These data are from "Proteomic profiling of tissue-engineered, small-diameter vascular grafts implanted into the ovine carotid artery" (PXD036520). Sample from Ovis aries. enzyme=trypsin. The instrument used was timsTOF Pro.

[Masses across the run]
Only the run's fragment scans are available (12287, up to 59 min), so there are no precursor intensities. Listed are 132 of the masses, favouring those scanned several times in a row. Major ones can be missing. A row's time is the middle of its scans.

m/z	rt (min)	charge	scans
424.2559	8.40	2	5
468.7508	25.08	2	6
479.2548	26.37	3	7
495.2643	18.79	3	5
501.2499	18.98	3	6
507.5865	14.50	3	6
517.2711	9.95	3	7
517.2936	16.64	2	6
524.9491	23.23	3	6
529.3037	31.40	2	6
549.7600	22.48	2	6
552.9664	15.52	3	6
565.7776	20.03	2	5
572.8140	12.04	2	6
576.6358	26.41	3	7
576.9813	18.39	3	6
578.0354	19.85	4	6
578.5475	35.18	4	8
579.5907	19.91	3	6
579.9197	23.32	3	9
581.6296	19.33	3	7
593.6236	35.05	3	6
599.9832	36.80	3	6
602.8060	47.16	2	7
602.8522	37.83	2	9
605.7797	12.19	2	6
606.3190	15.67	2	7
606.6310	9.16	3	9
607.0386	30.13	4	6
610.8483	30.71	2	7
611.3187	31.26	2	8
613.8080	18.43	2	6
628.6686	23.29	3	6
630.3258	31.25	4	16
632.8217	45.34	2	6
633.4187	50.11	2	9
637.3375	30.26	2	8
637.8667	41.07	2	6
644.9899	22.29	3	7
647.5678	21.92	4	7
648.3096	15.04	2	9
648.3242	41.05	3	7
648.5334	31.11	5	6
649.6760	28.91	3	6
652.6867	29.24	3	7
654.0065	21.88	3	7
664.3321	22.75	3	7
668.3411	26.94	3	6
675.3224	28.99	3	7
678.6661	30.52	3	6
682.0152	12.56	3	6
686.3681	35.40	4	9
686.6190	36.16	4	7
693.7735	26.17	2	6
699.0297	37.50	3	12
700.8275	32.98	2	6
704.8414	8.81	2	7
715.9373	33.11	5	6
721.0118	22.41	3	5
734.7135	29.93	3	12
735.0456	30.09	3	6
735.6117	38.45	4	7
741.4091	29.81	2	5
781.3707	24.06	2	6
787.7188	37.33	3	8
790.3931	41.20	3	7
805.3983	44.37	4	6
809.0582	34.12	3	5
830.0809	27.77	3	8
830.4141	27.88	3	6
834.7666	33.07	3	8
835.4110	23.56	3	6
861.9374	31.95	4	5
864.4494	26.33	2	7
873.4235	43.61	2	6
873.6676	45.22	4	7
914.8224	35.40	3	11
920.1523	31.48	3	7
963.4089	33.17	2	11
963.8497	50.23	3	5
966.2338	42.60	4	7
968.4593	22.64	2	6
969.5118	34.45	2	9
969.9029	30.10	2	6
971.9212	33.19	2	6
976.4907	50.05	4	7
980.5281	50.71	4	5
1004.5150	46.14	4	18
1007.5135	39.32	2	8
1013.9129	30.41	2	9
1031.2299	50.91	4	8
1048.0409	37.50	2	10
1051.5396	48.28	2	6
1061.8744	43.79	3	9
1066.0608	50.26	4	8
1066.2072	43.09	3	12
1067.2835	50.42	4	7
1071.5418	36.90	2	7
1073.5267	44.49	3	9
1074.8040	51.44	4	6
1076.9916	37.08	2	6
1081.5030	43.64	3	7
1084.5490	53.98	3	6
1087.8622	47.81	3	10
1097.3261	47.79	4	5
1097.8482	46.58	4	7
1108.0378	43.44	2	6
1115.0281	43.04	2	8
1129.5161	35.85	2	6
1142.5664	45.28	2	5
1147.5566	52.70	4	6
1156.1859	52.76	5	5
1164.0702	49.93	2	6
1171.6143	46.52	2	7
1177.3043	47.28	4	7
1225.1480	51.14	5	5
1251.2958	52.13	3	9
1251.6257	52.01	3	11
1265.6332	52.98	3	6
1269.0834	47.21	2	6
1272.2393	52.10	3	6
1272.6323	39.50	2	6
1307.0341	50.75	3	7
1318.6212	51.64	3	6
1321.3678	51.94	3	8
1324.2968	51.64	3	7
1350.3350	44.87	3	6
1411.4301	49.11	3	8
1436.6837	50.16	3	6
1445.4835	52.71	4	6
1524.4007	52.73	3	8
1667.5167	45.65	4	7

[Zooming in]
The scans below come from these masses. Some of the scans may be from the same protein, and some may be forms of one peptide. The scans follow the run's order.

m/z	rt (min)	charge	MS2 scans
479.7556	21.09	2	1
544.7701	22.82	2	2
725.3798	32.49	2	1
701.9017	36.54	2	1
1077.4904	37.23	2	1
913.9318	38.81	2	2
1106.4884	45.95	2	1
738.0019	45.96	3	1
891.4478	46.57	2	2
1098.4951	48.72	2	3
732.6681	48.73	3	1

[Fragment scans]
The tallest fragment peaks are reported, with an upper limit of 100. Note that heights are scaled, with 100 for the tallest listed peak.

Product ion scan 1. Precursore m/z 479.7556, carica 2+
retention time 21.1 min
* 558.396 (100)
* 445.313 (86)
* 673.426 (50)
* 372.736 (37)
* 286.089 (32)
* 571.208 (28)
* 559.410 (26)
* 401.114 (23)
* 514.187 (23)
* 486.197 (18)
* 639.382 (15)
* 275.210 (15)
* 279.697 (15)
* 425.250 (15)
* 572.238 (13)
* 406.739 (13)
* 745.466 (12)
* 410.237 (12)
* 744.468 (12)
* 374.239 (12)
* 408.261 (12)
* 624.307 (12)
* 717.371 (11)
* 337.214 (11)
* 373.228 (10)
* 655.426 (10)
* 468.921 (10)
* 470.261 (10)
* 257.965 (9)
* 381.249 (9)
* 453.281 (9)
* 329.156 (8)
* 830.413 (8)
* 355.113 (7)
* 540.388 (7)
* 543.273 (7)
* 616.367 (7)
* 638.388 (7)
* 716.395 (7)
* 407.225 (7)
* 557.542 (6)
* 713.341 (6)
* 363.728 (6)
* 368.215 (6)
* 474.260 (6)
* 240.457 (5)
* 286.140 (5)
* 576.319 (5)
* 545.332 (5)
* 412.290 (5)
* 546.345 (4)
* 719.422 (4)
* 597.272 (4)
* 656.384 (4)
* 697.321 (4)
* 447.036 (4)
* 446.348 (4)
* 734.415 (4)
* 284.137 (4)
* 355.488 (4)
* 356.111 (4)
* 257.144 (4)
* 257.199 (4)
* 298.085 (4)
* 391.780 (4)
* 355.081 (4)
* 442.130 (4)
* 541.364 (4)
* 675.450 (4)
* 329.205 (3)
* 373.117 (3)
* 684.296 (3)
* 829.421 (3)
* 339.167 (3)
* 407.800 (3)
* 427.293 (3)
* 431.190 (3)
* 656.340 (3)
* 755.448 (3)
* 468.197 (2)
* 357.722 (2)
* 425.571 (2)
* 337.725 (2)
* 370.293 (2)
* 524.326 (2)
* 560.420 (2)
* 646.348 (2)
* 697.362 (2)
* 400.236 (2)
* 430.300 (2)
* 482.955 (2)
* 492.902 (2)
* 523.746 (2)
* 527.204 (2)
Fragment ions: 275.21 [y2], 445.31 [y4], 558.40 [y5], 673.43 [y6], 337.21 [y6++], 744.47 [y7], 372.74 [y7++], 286.09 [b3], 401.11 [b4], 514.19 [b5], 571.21 [b6], 684.30 [b7], 257.20 [y2-H2O], 541.36 [y5-NH3], 655.43 [y6-H2O], 363.73 [y7-H2O++], 373.12 [a4], 286.14 [internal DLG], 412.29 [internal LGLK]
Possible sequences:
  C[+39.9949]AADLGLKK	0.70
  another sequence or form	0.30

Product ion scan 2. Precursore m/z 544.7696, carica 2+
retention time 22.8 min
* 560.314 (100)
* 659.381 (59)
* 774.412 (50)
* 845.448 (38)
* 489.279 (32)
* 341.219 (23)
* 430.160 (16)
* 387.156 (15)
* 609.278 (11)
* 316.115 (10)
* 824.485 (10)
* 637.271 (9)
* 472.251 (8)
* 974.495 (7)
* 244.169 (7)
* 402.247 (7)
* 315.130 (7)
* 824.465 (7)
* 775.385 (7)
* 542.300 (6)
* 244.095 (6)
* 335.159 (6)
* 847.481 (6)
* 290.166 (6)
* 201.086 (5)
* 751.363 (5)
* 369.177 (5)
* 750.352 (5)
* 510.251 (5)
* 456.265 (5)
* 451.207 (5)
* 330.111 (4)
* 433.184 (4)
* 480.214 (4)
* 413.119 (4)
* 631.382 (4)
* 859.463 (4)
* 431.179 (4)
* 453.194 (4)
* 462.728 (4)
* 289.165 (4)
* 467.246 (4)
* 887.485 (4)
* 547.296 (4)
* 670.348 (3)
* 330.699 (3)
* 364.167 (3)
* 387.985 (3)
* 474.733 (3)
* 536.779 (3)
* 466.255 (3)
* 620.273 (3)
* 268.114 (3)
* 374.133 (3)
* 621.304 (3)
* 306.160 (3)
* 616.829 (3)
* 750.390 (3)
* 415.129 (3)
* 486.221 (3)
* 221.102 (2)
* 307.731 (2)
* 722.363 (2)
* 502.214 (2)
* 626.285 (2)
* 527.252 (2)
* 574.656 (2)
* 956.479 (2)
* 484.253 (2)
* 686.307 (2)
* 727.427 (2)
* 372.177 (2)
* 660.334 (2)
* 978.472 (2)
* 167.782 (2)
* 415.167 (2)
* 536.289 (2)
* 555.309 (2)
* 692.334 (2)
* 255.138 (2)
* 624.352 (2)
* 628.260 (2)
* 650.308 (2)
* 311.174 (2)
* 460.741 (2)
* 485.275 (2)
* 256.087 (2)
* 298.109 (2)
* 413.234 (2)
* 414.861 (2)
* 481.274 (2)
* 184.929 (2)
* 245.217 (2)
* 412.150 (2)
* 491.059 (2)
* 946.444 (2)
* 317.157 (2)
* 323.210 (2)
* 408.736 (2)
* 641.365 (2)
Fragment ions: none
Possible sequences: not identified

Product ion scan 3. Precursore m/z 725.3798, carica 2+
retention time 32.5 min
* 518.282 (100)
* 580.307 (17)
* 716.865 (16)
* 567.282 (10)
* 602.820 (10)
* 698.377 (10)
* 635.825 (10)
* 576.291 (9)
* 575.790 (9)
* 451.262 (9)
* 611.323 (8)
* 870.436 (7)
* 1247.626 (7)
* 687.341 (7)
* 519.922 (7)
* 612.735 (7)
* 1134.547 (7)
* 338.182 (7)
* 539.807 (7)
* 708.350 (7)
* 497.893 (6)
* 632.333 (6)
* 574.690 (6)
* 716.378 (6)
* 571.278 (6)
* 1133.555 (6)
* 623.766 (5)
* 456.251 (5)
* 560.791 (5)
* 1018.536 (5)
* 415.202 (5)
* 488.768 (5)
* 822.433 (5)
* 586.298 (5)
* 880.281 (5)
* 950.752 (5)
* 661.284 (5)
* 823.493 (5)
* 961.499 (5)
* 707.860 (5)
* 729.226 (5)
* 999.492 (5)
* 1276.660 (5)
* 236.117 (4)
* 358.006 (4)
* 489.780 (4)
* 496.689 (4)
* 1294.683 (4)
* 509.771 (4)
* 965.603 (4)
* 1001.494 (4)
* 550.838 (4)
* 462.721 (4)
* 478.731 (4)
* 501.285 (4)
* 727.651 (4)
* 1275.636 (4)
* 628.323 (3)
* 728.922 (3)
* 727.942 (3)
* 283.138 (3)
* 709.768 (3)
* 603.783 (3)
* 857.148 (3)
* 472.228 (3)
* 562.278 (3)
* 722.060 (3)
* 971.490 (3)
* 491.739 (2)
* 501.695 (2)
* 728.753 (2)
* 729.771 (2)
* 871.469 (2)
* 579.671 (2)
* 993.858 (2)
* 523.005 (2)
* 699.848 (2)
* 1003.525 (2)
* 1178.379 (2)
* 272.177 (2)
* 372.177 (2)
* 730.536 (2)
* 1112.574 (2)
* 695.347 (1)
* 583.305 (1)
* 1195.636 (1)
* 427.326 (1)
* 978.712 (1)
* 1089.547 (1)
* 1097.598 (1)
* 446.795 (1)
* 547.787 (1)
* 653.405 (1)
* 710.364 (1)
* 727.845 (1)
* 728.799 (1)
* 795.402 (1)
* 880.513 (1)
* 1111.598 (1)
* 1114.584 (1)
Fragment ions: 338.18 [y2], 451.26 [y3], 580.31 [y4], 822.43 [y6], 489.78 [y7++], 518.28 [y8++], 575.79 [y9++], 632.33 [y10++], 415.20 [b3], 472.23 [b4], 628.32 [b5], 870.44 [b7], 999.49 [b8], 1112.57 [b9], 1275.64 [b10], 961.50 [y7-NH3], 1018.54 [y8-NH3], 509.77 [y8-NH3++], 1133.56 [y9-NH3], 567.28 [y9-NH3++], 491.74 [b8-NH3++], 547.79 [b9-H2O++], 272.18 [a2], 971.49 [a8], 716.38 [precursor-H2O++], 716.87 [precursor-NH3++], 372.18 [internal LEE], 576.29 [y9++ isotope]
Possible sequences:
  WIDGRLEELYR	0.99

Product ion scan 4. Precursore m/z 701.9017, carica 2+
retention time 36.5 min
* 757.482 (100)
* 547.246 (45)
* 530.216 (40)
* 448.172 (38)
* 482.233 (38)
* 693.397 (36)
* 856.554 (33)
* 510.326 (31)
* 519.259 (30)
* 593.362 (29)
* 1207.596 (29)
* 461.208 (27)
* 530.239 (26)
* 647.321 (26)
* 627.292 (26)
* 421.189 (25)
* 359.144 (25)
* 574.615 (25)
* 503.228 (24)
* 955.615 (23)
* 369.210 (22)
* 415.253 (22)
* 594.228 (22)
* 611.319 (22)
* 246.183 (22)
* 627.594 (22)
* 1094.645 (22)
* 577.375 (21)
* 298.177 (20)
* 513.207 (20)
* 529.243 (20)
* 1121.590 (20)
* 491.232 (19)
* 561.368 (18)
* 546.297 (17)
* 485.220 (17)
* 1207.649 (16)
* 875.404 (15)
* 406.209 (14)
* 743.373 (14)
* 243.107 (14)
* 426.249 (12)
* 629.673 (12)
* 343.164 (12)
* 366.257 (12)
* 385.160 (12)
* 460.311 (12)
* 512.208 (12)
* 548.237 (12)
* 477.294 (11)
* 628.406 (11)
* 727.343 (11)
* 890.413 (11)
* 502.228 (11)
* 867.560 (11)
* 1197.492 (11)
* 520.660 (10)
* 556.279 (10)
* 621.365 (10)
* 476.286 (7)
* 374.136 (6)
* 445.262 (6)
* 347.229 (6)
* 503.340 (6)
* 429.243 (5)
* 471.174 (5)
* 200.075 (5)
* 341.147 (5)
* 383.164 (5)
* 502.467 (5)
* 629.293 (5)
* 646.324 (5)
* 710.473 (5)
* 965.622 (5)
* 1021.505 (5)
Fragment ions: 246.18 [y2], 347.23 [y3], 460.31 [y4], 561.37 [y5], 757.48 [y7], 856.55 [y8], 955.62 [y9], 547.25 [b5], 646.32 [b6], 743.37 [b7], 529.24 [b5-H2O], 530.22 [b5-NH3], 629.29 [b6-NH3], 519.26 [a5], 693.40 [precursor-NH3++], 298.18 [internal PVT], 343.16 [internal NEV], 415.25 [internal VTIT]
Possible sequences:
  FGNEVVPVTITVK	0.99

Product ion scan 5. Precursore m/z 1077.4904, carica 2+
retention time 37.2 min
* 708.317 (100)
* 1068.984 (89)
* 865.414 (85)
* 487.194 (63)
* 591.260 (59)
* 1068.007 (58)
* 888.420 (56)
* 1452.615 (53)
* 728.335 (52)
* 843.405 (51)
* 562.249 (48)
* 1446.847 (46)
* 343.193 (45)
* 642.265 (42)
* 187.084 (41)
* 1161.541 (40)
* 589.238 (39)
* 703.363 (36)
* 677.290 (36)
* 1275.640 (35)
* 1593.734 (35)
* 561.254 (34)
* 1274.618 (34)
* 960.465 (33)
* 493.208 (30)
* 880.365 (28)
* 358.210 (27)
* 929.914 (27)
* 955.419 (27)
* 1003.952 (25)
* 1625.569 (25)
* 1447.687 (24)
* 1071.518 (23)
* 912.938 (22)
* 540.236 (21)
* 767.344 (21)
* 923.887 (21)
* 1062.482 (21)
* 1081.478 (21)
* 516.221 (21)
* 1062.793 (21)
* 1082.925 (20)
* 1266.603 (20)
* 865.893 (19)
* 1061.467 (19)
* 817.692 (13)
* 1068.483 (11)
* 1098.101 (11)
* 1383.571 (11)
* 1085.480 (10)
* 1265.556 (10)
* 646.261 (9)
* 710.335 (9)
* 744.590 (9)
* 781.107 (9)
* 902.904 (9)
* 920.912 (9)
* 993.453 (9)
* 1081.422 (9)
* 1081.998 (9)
Fragment ions: 358.21 [y3], 888.42 [y8], 1161.54 [y11], 1274.62 [y12], 1593.73 [y15], 865.89 [y16++], 1003.95 [y18++], 561.25 [b4], 708.32 [b5], 880.37 [b7], 993.45 [b8], 1452.62 [b13], 1062.48 [b9-H2O], 767.34 [b14-H2O++], 1068.48 [precursor-H2O++], 1068.98 [precursor-NH3++]
Possible sequences:
  FFEHFGDLSN[+0.9840]ADAVMNNPK	0.40
  FFEHFGDLSNADAVMN[+0.9840]NPK	0.30
  another sequence or form	0.30
Localization is not certain.

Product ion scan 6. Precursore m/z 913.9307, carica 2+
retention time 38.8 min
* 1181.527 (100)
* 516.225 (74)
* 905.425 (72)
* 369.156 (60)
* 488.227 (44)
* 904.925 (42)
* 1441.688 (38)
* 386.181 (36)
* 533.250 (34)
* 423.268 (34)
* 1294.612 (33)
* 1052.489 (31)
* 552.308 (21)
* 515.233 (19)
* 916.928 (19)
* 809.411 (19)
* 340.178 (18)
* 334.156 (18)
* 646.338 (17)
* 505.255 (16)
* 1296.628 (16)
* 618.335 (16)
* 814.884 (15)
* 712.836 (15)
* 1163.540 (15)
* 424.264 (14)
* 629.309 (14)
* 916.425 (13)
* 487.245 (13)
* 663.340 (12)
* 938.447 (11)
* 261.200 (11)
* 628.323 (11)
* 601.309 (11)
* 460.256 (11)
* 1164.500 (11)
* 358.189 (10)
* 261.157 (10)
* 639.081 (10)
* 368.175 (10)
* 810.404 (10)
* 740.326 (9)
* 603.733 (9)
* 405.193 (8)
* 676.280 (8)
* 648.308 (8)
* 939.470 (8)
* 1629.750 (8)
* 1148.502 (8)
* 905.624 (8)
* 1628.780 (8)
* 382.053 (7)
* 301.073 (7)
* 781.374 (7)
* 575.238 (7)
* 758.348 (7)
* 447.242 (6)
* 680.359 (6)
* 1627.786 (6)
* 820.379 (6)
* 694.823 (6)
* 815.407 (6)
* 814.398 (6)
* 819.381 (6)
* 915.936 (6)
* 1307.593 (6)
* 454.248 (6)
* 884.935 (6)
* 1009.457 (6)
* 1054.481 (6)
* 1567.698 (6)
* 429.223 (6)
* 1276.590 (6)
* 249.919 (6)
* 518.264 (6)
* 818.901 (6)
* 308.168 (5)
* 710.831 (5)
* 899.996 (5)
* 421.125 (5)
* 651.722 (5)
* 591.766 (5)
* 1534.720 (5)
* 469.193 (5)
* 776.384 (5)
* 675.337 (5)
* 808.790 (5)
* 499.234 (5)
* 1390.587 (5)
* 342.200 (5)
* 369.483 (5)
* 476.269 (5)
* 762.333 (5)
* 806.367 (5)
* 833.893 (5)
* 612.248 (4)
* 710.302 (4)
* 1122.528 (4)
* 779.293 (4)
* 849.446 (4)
Fragment ions: 423.27 [y3], 552.31 [y4], 680.36 [y5], 809.41 [y6], 938.45 [y7], 1052.49 [y8], 1181.53 [y9], 1294.61 [y10], 1441.69 [y11], 1627.79 [y12], 814.40 [y12++], 386.18 [b3], 533.25 [b4], 646.34 [b5], 1567.70 [b12], 663.34 [y5-NH3], 1163.54 [y9-H2O], 1164.50 [y9-NH3], 1276.59 [y10-H2O], 712.84 [y11-NH3++], 368.18 [b3-H2O], 369.16 [b3-NH3], 515.23 [b4-H2O], 516.23 [b4-NH3], 628.32 [b5-H2O], 629.31 [b5-NH3], 758.35 [b6-NH3], 358.19 [a3], 505.26 [a4], 904.93 [precursor-H2O++], 905.43 [precursor-NH3++], 334.16 [internal WF], 405.19 [internal AWF], 447.24 [internal WFI], 1628.78 [y12 isotope]
Possible sequences:
  QAWFIENEEQEYIK	0.99

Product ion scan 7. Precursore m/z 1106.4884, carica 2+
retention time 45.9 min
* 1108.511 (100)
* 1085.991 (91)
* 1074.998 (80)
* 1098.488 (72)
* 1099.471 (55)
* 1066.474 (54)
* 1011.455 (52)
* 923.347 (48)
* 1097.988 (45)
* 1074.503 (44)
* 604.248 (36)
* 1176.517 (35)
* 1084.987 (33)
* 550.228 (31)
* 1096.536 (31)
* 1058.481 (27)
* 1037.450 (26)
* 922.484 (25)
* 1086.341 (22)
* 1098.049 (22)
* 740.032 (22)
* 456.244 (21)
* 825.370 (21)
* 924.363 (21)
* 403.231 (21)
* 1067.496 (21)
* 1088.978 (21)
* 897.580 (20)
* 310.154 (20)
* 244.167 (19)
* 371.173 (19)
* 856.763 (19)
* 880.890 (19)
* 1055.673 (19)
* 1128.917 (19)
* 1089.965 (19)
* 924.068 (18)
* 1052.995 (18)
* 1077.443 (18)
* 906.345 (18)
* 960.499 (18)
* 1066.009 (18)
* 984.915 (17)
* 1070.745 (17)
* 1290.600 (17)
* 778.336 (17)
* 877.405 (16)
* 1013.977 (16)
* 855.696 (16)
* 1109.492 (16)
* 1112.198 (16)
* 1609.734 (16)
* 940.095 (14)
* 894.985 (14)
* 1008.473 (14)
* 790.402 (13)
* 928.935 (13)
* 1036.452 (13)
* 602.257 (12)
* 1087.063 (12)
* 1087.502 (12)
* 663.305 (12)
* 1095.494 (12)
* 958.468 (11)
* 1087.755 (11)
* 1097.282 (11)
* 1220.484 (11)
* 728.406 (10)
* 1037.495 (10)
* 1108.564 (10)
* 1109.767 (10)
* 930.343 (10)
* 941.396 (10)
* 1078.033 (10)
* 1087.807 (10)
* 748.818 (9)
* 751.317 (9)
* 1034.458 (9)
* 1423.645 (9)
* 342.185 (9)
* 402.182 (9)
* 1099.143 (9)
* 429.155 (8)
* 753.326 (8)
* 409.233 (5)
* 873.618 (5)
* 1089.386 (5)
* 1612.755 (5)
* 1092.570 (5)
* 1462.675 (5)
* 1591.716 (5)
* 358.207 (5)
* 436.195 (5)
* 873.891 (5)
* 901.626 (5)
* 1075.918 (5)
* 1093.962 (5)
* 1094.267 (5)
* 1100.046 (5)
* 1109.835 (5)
Fragment ions: 244.17 [y2], 358.21 [y3], 1176.52 [y11], 1011.46 [y18++], 604.25 [b4], 751.32 [b5], 1036.45 [b8], 984.92 [b17++], 602.26 [y5-NH3], 1591.72 [y15-NH3], 1220.48 [b10-NH3], 310.15 [a2], 1097.99 [precursor-NH3++], 1098.49 [precursor-NH3++ isotope]
Possible sequences:
  [+43.0058]-FFEHFGDLSNADAVM[+15.9949]NNPK	0.30
  another sequence or form	0.70

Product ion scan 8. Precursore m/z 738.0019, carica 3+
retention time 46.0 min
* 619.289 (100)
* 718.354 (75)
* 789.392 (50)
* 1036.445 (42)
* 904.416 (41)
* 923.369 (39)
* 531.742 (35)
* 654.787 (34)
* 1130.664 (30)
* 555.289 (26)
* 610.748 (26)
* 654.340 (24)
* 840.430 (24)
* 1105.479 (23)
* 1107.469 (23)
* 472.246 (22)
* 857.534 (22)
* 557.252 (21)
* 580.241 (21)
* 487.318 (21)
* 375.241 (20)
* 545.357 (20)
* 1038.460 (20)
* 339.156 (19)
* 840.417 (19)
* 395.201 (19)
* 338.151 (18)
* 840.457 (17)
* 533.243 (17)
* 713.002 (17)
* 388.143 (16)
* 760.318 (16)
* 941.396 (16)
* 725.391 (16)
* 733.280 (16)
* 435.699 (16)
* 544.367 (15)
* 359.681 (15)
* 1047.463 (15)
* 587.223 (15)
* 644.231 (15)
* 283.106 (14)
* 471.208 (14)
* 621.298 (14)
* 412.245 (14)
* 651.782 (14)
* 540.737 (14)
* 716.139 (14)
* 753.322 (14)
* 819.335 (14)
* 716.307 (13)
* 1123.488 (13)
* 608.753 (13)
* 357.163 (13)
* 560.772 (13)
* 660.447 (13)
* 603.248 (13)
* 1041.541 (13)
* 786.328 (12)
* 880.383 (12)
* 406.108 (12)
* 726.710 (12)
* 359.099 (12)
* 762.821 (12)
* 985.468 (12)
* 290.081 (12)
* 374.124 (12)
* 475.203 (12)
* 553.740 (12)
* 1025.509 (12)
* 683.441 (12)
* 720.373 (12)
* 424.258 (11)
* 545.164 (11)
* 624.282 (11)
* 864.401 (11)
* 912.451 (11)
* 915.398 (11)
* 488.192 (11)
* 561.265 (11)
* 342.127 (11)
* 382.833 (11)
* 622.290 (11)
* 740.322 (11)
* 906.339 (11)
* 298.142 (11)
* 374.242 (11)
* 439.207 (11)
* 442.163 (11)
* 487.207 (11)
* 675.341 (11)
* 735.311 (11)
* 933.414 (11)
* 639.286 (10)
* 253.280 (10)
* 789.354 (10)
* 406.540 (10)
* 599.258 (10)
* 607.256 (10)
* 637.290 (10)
Fragment ions: 472.25 [y4], 619.29 [y5], 718.35 [y6], 359.68 [y6++], 789.39 [y7], 395.20 [y7++], 904.42 [y8], 338.15 [b2], 923.37 [b7], 1036.45 [b8], 1123.49 [b9], 654.79 [b11++], 555.29 [y5-CH4SO], 725.39 [y7-CH4SO], 840.42 [y8-CH4SO], 864.40 [y16-H2O++], 1105.48 [b9-H2O], 610.75 [b10-NH3++]
Possible sequences:
  [+43.0058]-FFEHFGDLSNADAVM[+15.9949]NNPK	0.55
  another sequence or form	0.45

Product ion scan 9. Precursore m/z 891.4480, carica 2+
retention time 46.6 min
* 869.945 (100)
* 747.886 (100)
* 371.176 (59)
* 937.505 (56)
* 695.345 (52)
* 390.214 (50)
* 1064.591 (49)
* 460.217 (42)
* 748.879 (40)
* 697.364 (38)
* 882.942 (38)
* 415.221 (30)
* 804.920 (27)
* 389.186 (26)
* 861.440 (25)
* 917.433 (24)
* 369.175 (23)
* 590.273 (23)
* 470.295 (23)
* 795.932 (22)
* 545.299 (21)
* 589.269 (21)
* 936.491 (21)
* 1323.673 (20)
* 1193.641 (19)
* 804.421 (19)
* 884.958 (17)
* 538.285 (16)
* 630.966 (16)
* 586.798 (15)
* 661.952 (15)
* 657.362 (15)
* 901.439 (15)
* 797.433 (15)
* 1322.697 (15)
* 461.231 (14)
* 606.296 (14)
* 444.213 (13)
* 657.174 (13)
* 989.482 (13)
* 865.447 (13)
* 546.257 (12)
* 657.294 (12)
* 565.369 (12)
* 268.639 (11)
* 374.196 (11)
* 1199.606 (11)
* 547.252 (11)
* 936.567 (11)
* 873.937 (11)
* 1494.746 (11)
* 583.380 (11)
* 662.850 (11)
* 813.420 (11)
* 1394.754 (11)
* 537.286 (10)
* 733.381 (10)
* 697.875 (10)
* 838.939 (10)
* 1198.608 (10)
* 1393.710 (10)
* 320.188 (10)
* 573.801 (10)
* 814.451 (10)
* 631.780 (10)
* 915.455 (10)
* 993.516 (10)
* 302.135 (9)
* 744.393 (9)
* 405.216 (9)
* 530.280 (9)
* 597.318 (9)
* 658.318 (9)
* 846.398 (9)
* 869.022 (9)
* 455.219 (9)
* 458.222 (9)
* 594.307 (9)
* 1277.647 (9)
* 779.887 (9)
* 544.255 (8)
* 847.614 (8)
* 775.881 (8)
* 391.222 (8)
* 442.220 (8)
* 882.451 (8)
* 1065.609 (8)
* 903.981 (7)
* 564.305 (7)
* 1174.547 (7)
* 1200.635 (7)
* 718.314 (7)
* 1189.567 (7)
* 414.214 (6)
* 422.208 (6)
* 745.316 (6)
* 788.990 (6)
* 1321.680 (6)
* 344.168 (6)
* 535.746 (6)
Fragment ions: 390.21 [y3], 537.29 [y4], 594.31 [y5], 695.35 [y6], 865.45 [y8], 936.49 [y9], 1064.59 [y10], 1193.64 [y11], 597.32 [y11++], 1322.70 [y12], 1393.71 [y13], 697.36 [y13++], 1494.75 [y14], 747.89 [y14++], 804.42 [y15++], 389.19 [b3], 460.22 [b4], 589.27 [b5], 718.31 [b6], 846.40 [b7], 917.43 [b8], 371.18 [b3-H2O], 442.22 [b4-H2O], 882.45 [precursor-H2O++], 882.94 [precursor-NH3++], 302.14 [internal TAE], 405.22 [internal VTGF], 415.22 [internal LTAE], 458.22 [internal AEEK], 804.92 [y15++ isotope]
Possible sequences:
  [+43.0058]-MLTAEEKAAVTGFWGK	0.90

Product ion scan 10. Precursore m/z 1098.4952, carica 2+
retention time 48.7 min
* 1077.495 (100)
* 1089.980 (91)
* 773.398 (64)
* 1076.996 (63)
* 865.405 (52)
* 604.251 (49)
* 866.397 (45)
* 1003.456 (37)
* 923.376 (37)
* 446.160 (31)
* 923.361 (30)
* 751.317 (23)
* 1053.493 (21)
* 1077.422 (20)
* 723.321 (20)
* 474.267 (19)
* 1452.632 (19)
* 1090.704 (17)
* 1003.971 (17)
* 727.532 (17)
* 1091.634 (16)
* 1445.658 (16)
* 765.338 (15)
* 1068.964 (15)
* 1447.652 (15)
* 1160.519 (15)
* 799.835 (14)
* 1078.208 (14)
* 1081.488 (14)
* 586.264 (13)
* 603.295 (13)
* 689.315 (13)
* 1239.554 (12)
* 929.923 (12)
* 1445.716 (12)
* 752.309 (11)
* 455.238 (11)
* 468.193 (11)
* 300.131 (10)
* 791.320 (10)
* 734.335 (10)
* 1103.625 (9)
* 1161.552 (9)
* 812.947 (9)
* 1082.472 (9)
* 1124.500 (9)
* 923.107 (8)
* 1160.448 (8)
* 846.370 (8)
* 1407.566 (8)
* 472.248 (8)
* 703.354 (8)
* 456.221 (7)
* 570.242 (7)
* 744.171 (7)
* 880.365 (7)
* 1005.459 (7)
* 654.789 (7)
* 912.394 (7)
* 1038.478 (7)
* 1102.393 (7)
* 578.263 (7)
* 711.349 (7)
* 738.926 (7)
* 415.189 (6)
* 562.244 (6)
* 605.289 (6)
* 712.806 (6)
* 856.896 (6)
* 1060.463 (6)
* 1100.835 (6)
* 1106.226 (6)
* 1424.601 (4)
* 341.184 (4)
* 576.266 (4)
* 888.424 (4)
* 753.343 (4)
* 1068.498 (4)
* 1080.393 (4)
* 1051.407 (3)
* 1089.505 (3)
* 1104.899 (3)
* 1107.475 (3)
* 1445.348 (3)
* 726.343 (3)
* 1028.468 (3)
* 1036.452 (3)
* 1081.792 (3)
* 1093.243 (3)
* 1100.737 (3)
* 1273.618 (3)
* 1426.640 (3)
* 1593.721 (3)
Fragment ions: 472.25 [y4], 603.30 [y5], 773.40 [y7], 888.42 [y8], 1160.52 [y11], 1273.62 [y12], 1445.66 [y14], 865.41 [y16++], 929.92 [y17++], 1003.46 [y18++], 604.25 [b4], 751.32 [b5], 923.36 [b7], 1036.45 [b8], 562.24 [b9++], 654.79 [b11++], 1593.72 [b14], 341.18 [y3-NH3], 586.26 [y5-NH3], 856.90 [y16-NH3++], 723.32 [a5], 1089.51 [precursor-H2O++], 1089.98 [precursor-NH3++]
Possible sequences:
  [+43.0058]-FFEHFGDLSNADAVMNNPK	0.85
  another sequence or form	0.15

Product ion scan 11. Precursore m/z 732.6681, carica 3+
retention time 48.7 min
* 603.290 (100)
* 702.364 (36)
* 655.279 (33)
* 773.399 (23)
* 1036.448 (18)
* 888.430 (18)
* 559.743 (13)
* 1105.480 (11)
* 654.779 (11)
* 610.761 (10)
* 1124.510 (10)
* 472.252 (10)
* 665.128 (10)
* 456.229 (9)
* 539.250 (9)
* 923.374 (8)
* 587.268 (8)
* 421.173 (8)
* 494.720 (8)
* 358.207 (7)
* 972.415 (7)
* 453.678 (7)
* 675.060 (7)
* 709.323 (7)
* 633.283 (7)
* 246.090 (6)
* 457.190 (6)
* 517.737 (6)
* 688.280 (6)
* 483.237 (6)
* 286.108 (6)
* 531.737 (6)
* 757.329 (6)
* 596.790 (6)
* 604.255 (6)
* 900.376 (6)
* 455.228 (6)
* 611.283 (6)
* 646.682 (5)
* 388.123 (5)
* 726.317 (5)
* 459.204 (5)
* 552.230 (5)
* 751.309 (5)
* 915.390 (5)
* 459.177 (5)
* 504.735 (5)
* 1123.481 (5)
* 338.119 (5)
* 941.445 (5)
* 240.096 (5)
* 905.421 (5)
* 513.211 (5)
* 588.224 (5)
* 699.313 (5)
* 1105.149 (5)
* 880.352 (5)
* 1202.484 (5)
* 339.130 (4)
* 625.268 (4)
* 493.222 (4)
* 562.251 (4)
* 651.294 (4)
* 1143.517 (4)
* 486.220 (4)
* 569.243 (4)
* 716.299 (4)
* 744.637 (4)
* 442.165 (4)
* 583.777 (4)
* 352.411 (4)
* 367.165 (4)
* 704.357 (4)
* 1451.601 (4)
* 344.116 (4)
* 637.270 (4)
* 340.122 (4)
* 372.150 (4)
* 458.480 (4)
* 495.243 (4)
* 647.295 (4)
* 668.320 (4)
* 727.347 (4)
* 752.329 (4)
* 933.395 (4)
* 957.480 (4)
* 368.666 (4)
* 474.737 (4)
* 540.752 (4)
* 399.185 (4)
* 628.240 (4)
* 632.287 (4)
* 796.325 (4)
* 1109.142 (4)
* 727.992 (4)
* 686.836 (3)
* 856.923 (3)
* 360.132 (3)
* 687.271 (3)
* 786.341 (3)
The same neutral mass as scan 10, at another charge and at about the same time. Recurring here: that scan's b7, b8, b9++, b11++, y4, y5, y7 and y8.
Fragment ions: 358.21 [y3], 472.25 [y4], 603.29 [y5], 702.36 [y6], 773.40 [y7], 888.43 [y8], 604.26 [b4], 751.31 [b5], 923.37 [b7], 1036.45 [b8], 1123.48 [b9], 562.25 [b9++], 654.78 [b11++], 455.23 [y4-NH3], 941.45 [y9-H2O], 1143.52 [y11-NH3], 367.17 [b5-H2O++], 1105.48 [b9-H2O], 610.76 [b10-NH3++], 360.13 [internal MNN], 372.15 [internal NADA], 457.19 [internal MNNP], 459.20 [internal VMNN]
Possible sequences:
  [+43.0058]-FFEHFGDLSNADAVMNNPK	0.70
  another sequence or form	0.30

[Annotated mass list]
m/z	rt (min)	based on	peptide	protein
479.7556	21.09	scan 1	C[+39.9949]AADLGLKK (uncertain)	HINT1, if the peptide is right
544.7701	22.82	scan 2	unlabelled	-
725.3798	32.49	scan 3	WIDGRLEELYR	Protein phosphatase 1 regulatory subunit 14 (A0A6P3TEZ0)
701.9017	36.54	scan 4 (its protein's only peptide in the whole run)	FGNEVVPVTITVK	ACAT1 (rests on one peptide)
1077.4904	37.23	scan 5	FFEHFGDLSN[+0.9840]ADAVMNNPK (only a guess)	HBB (or a close relative), if the peptide is right
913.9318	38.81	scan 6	QAWFIENEEQEYIK	ANXA1
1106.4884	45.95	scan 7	[+43.0058]-FFEHFGDLSNADAVM[+15.9949]NNPK (only a guess)	HBB (or a close relative), if the peptide is right
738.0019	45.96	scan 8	[+43.0058]-FFEHFGDLSNADAVM[+15.9949]NNPK (uncertain)	HBB (or a close relative), if the peptide is right
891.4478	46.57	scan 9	[+43.0058]-MLTAEEKAAVTGFWGK	HBB (or a close relative)
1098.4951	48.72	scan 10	[+43.0058]-FFEHFGDLSNADAVMNNPK	HBB (or a close relative)
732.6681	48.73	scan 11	[+43.0058]-FFEHFGDLSNADAVMNNPK (uncertain)	HBB (or a close relative), if the peptide is right

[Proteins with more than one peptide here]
- Scans 9 and 10: 2 peptides of Hemoglobin subunit beta (HBB, P02075). These scans cover residues 1-16 and 40-58 of its 145 residues. Scans 5, 7, 8 and 11 may belong here too.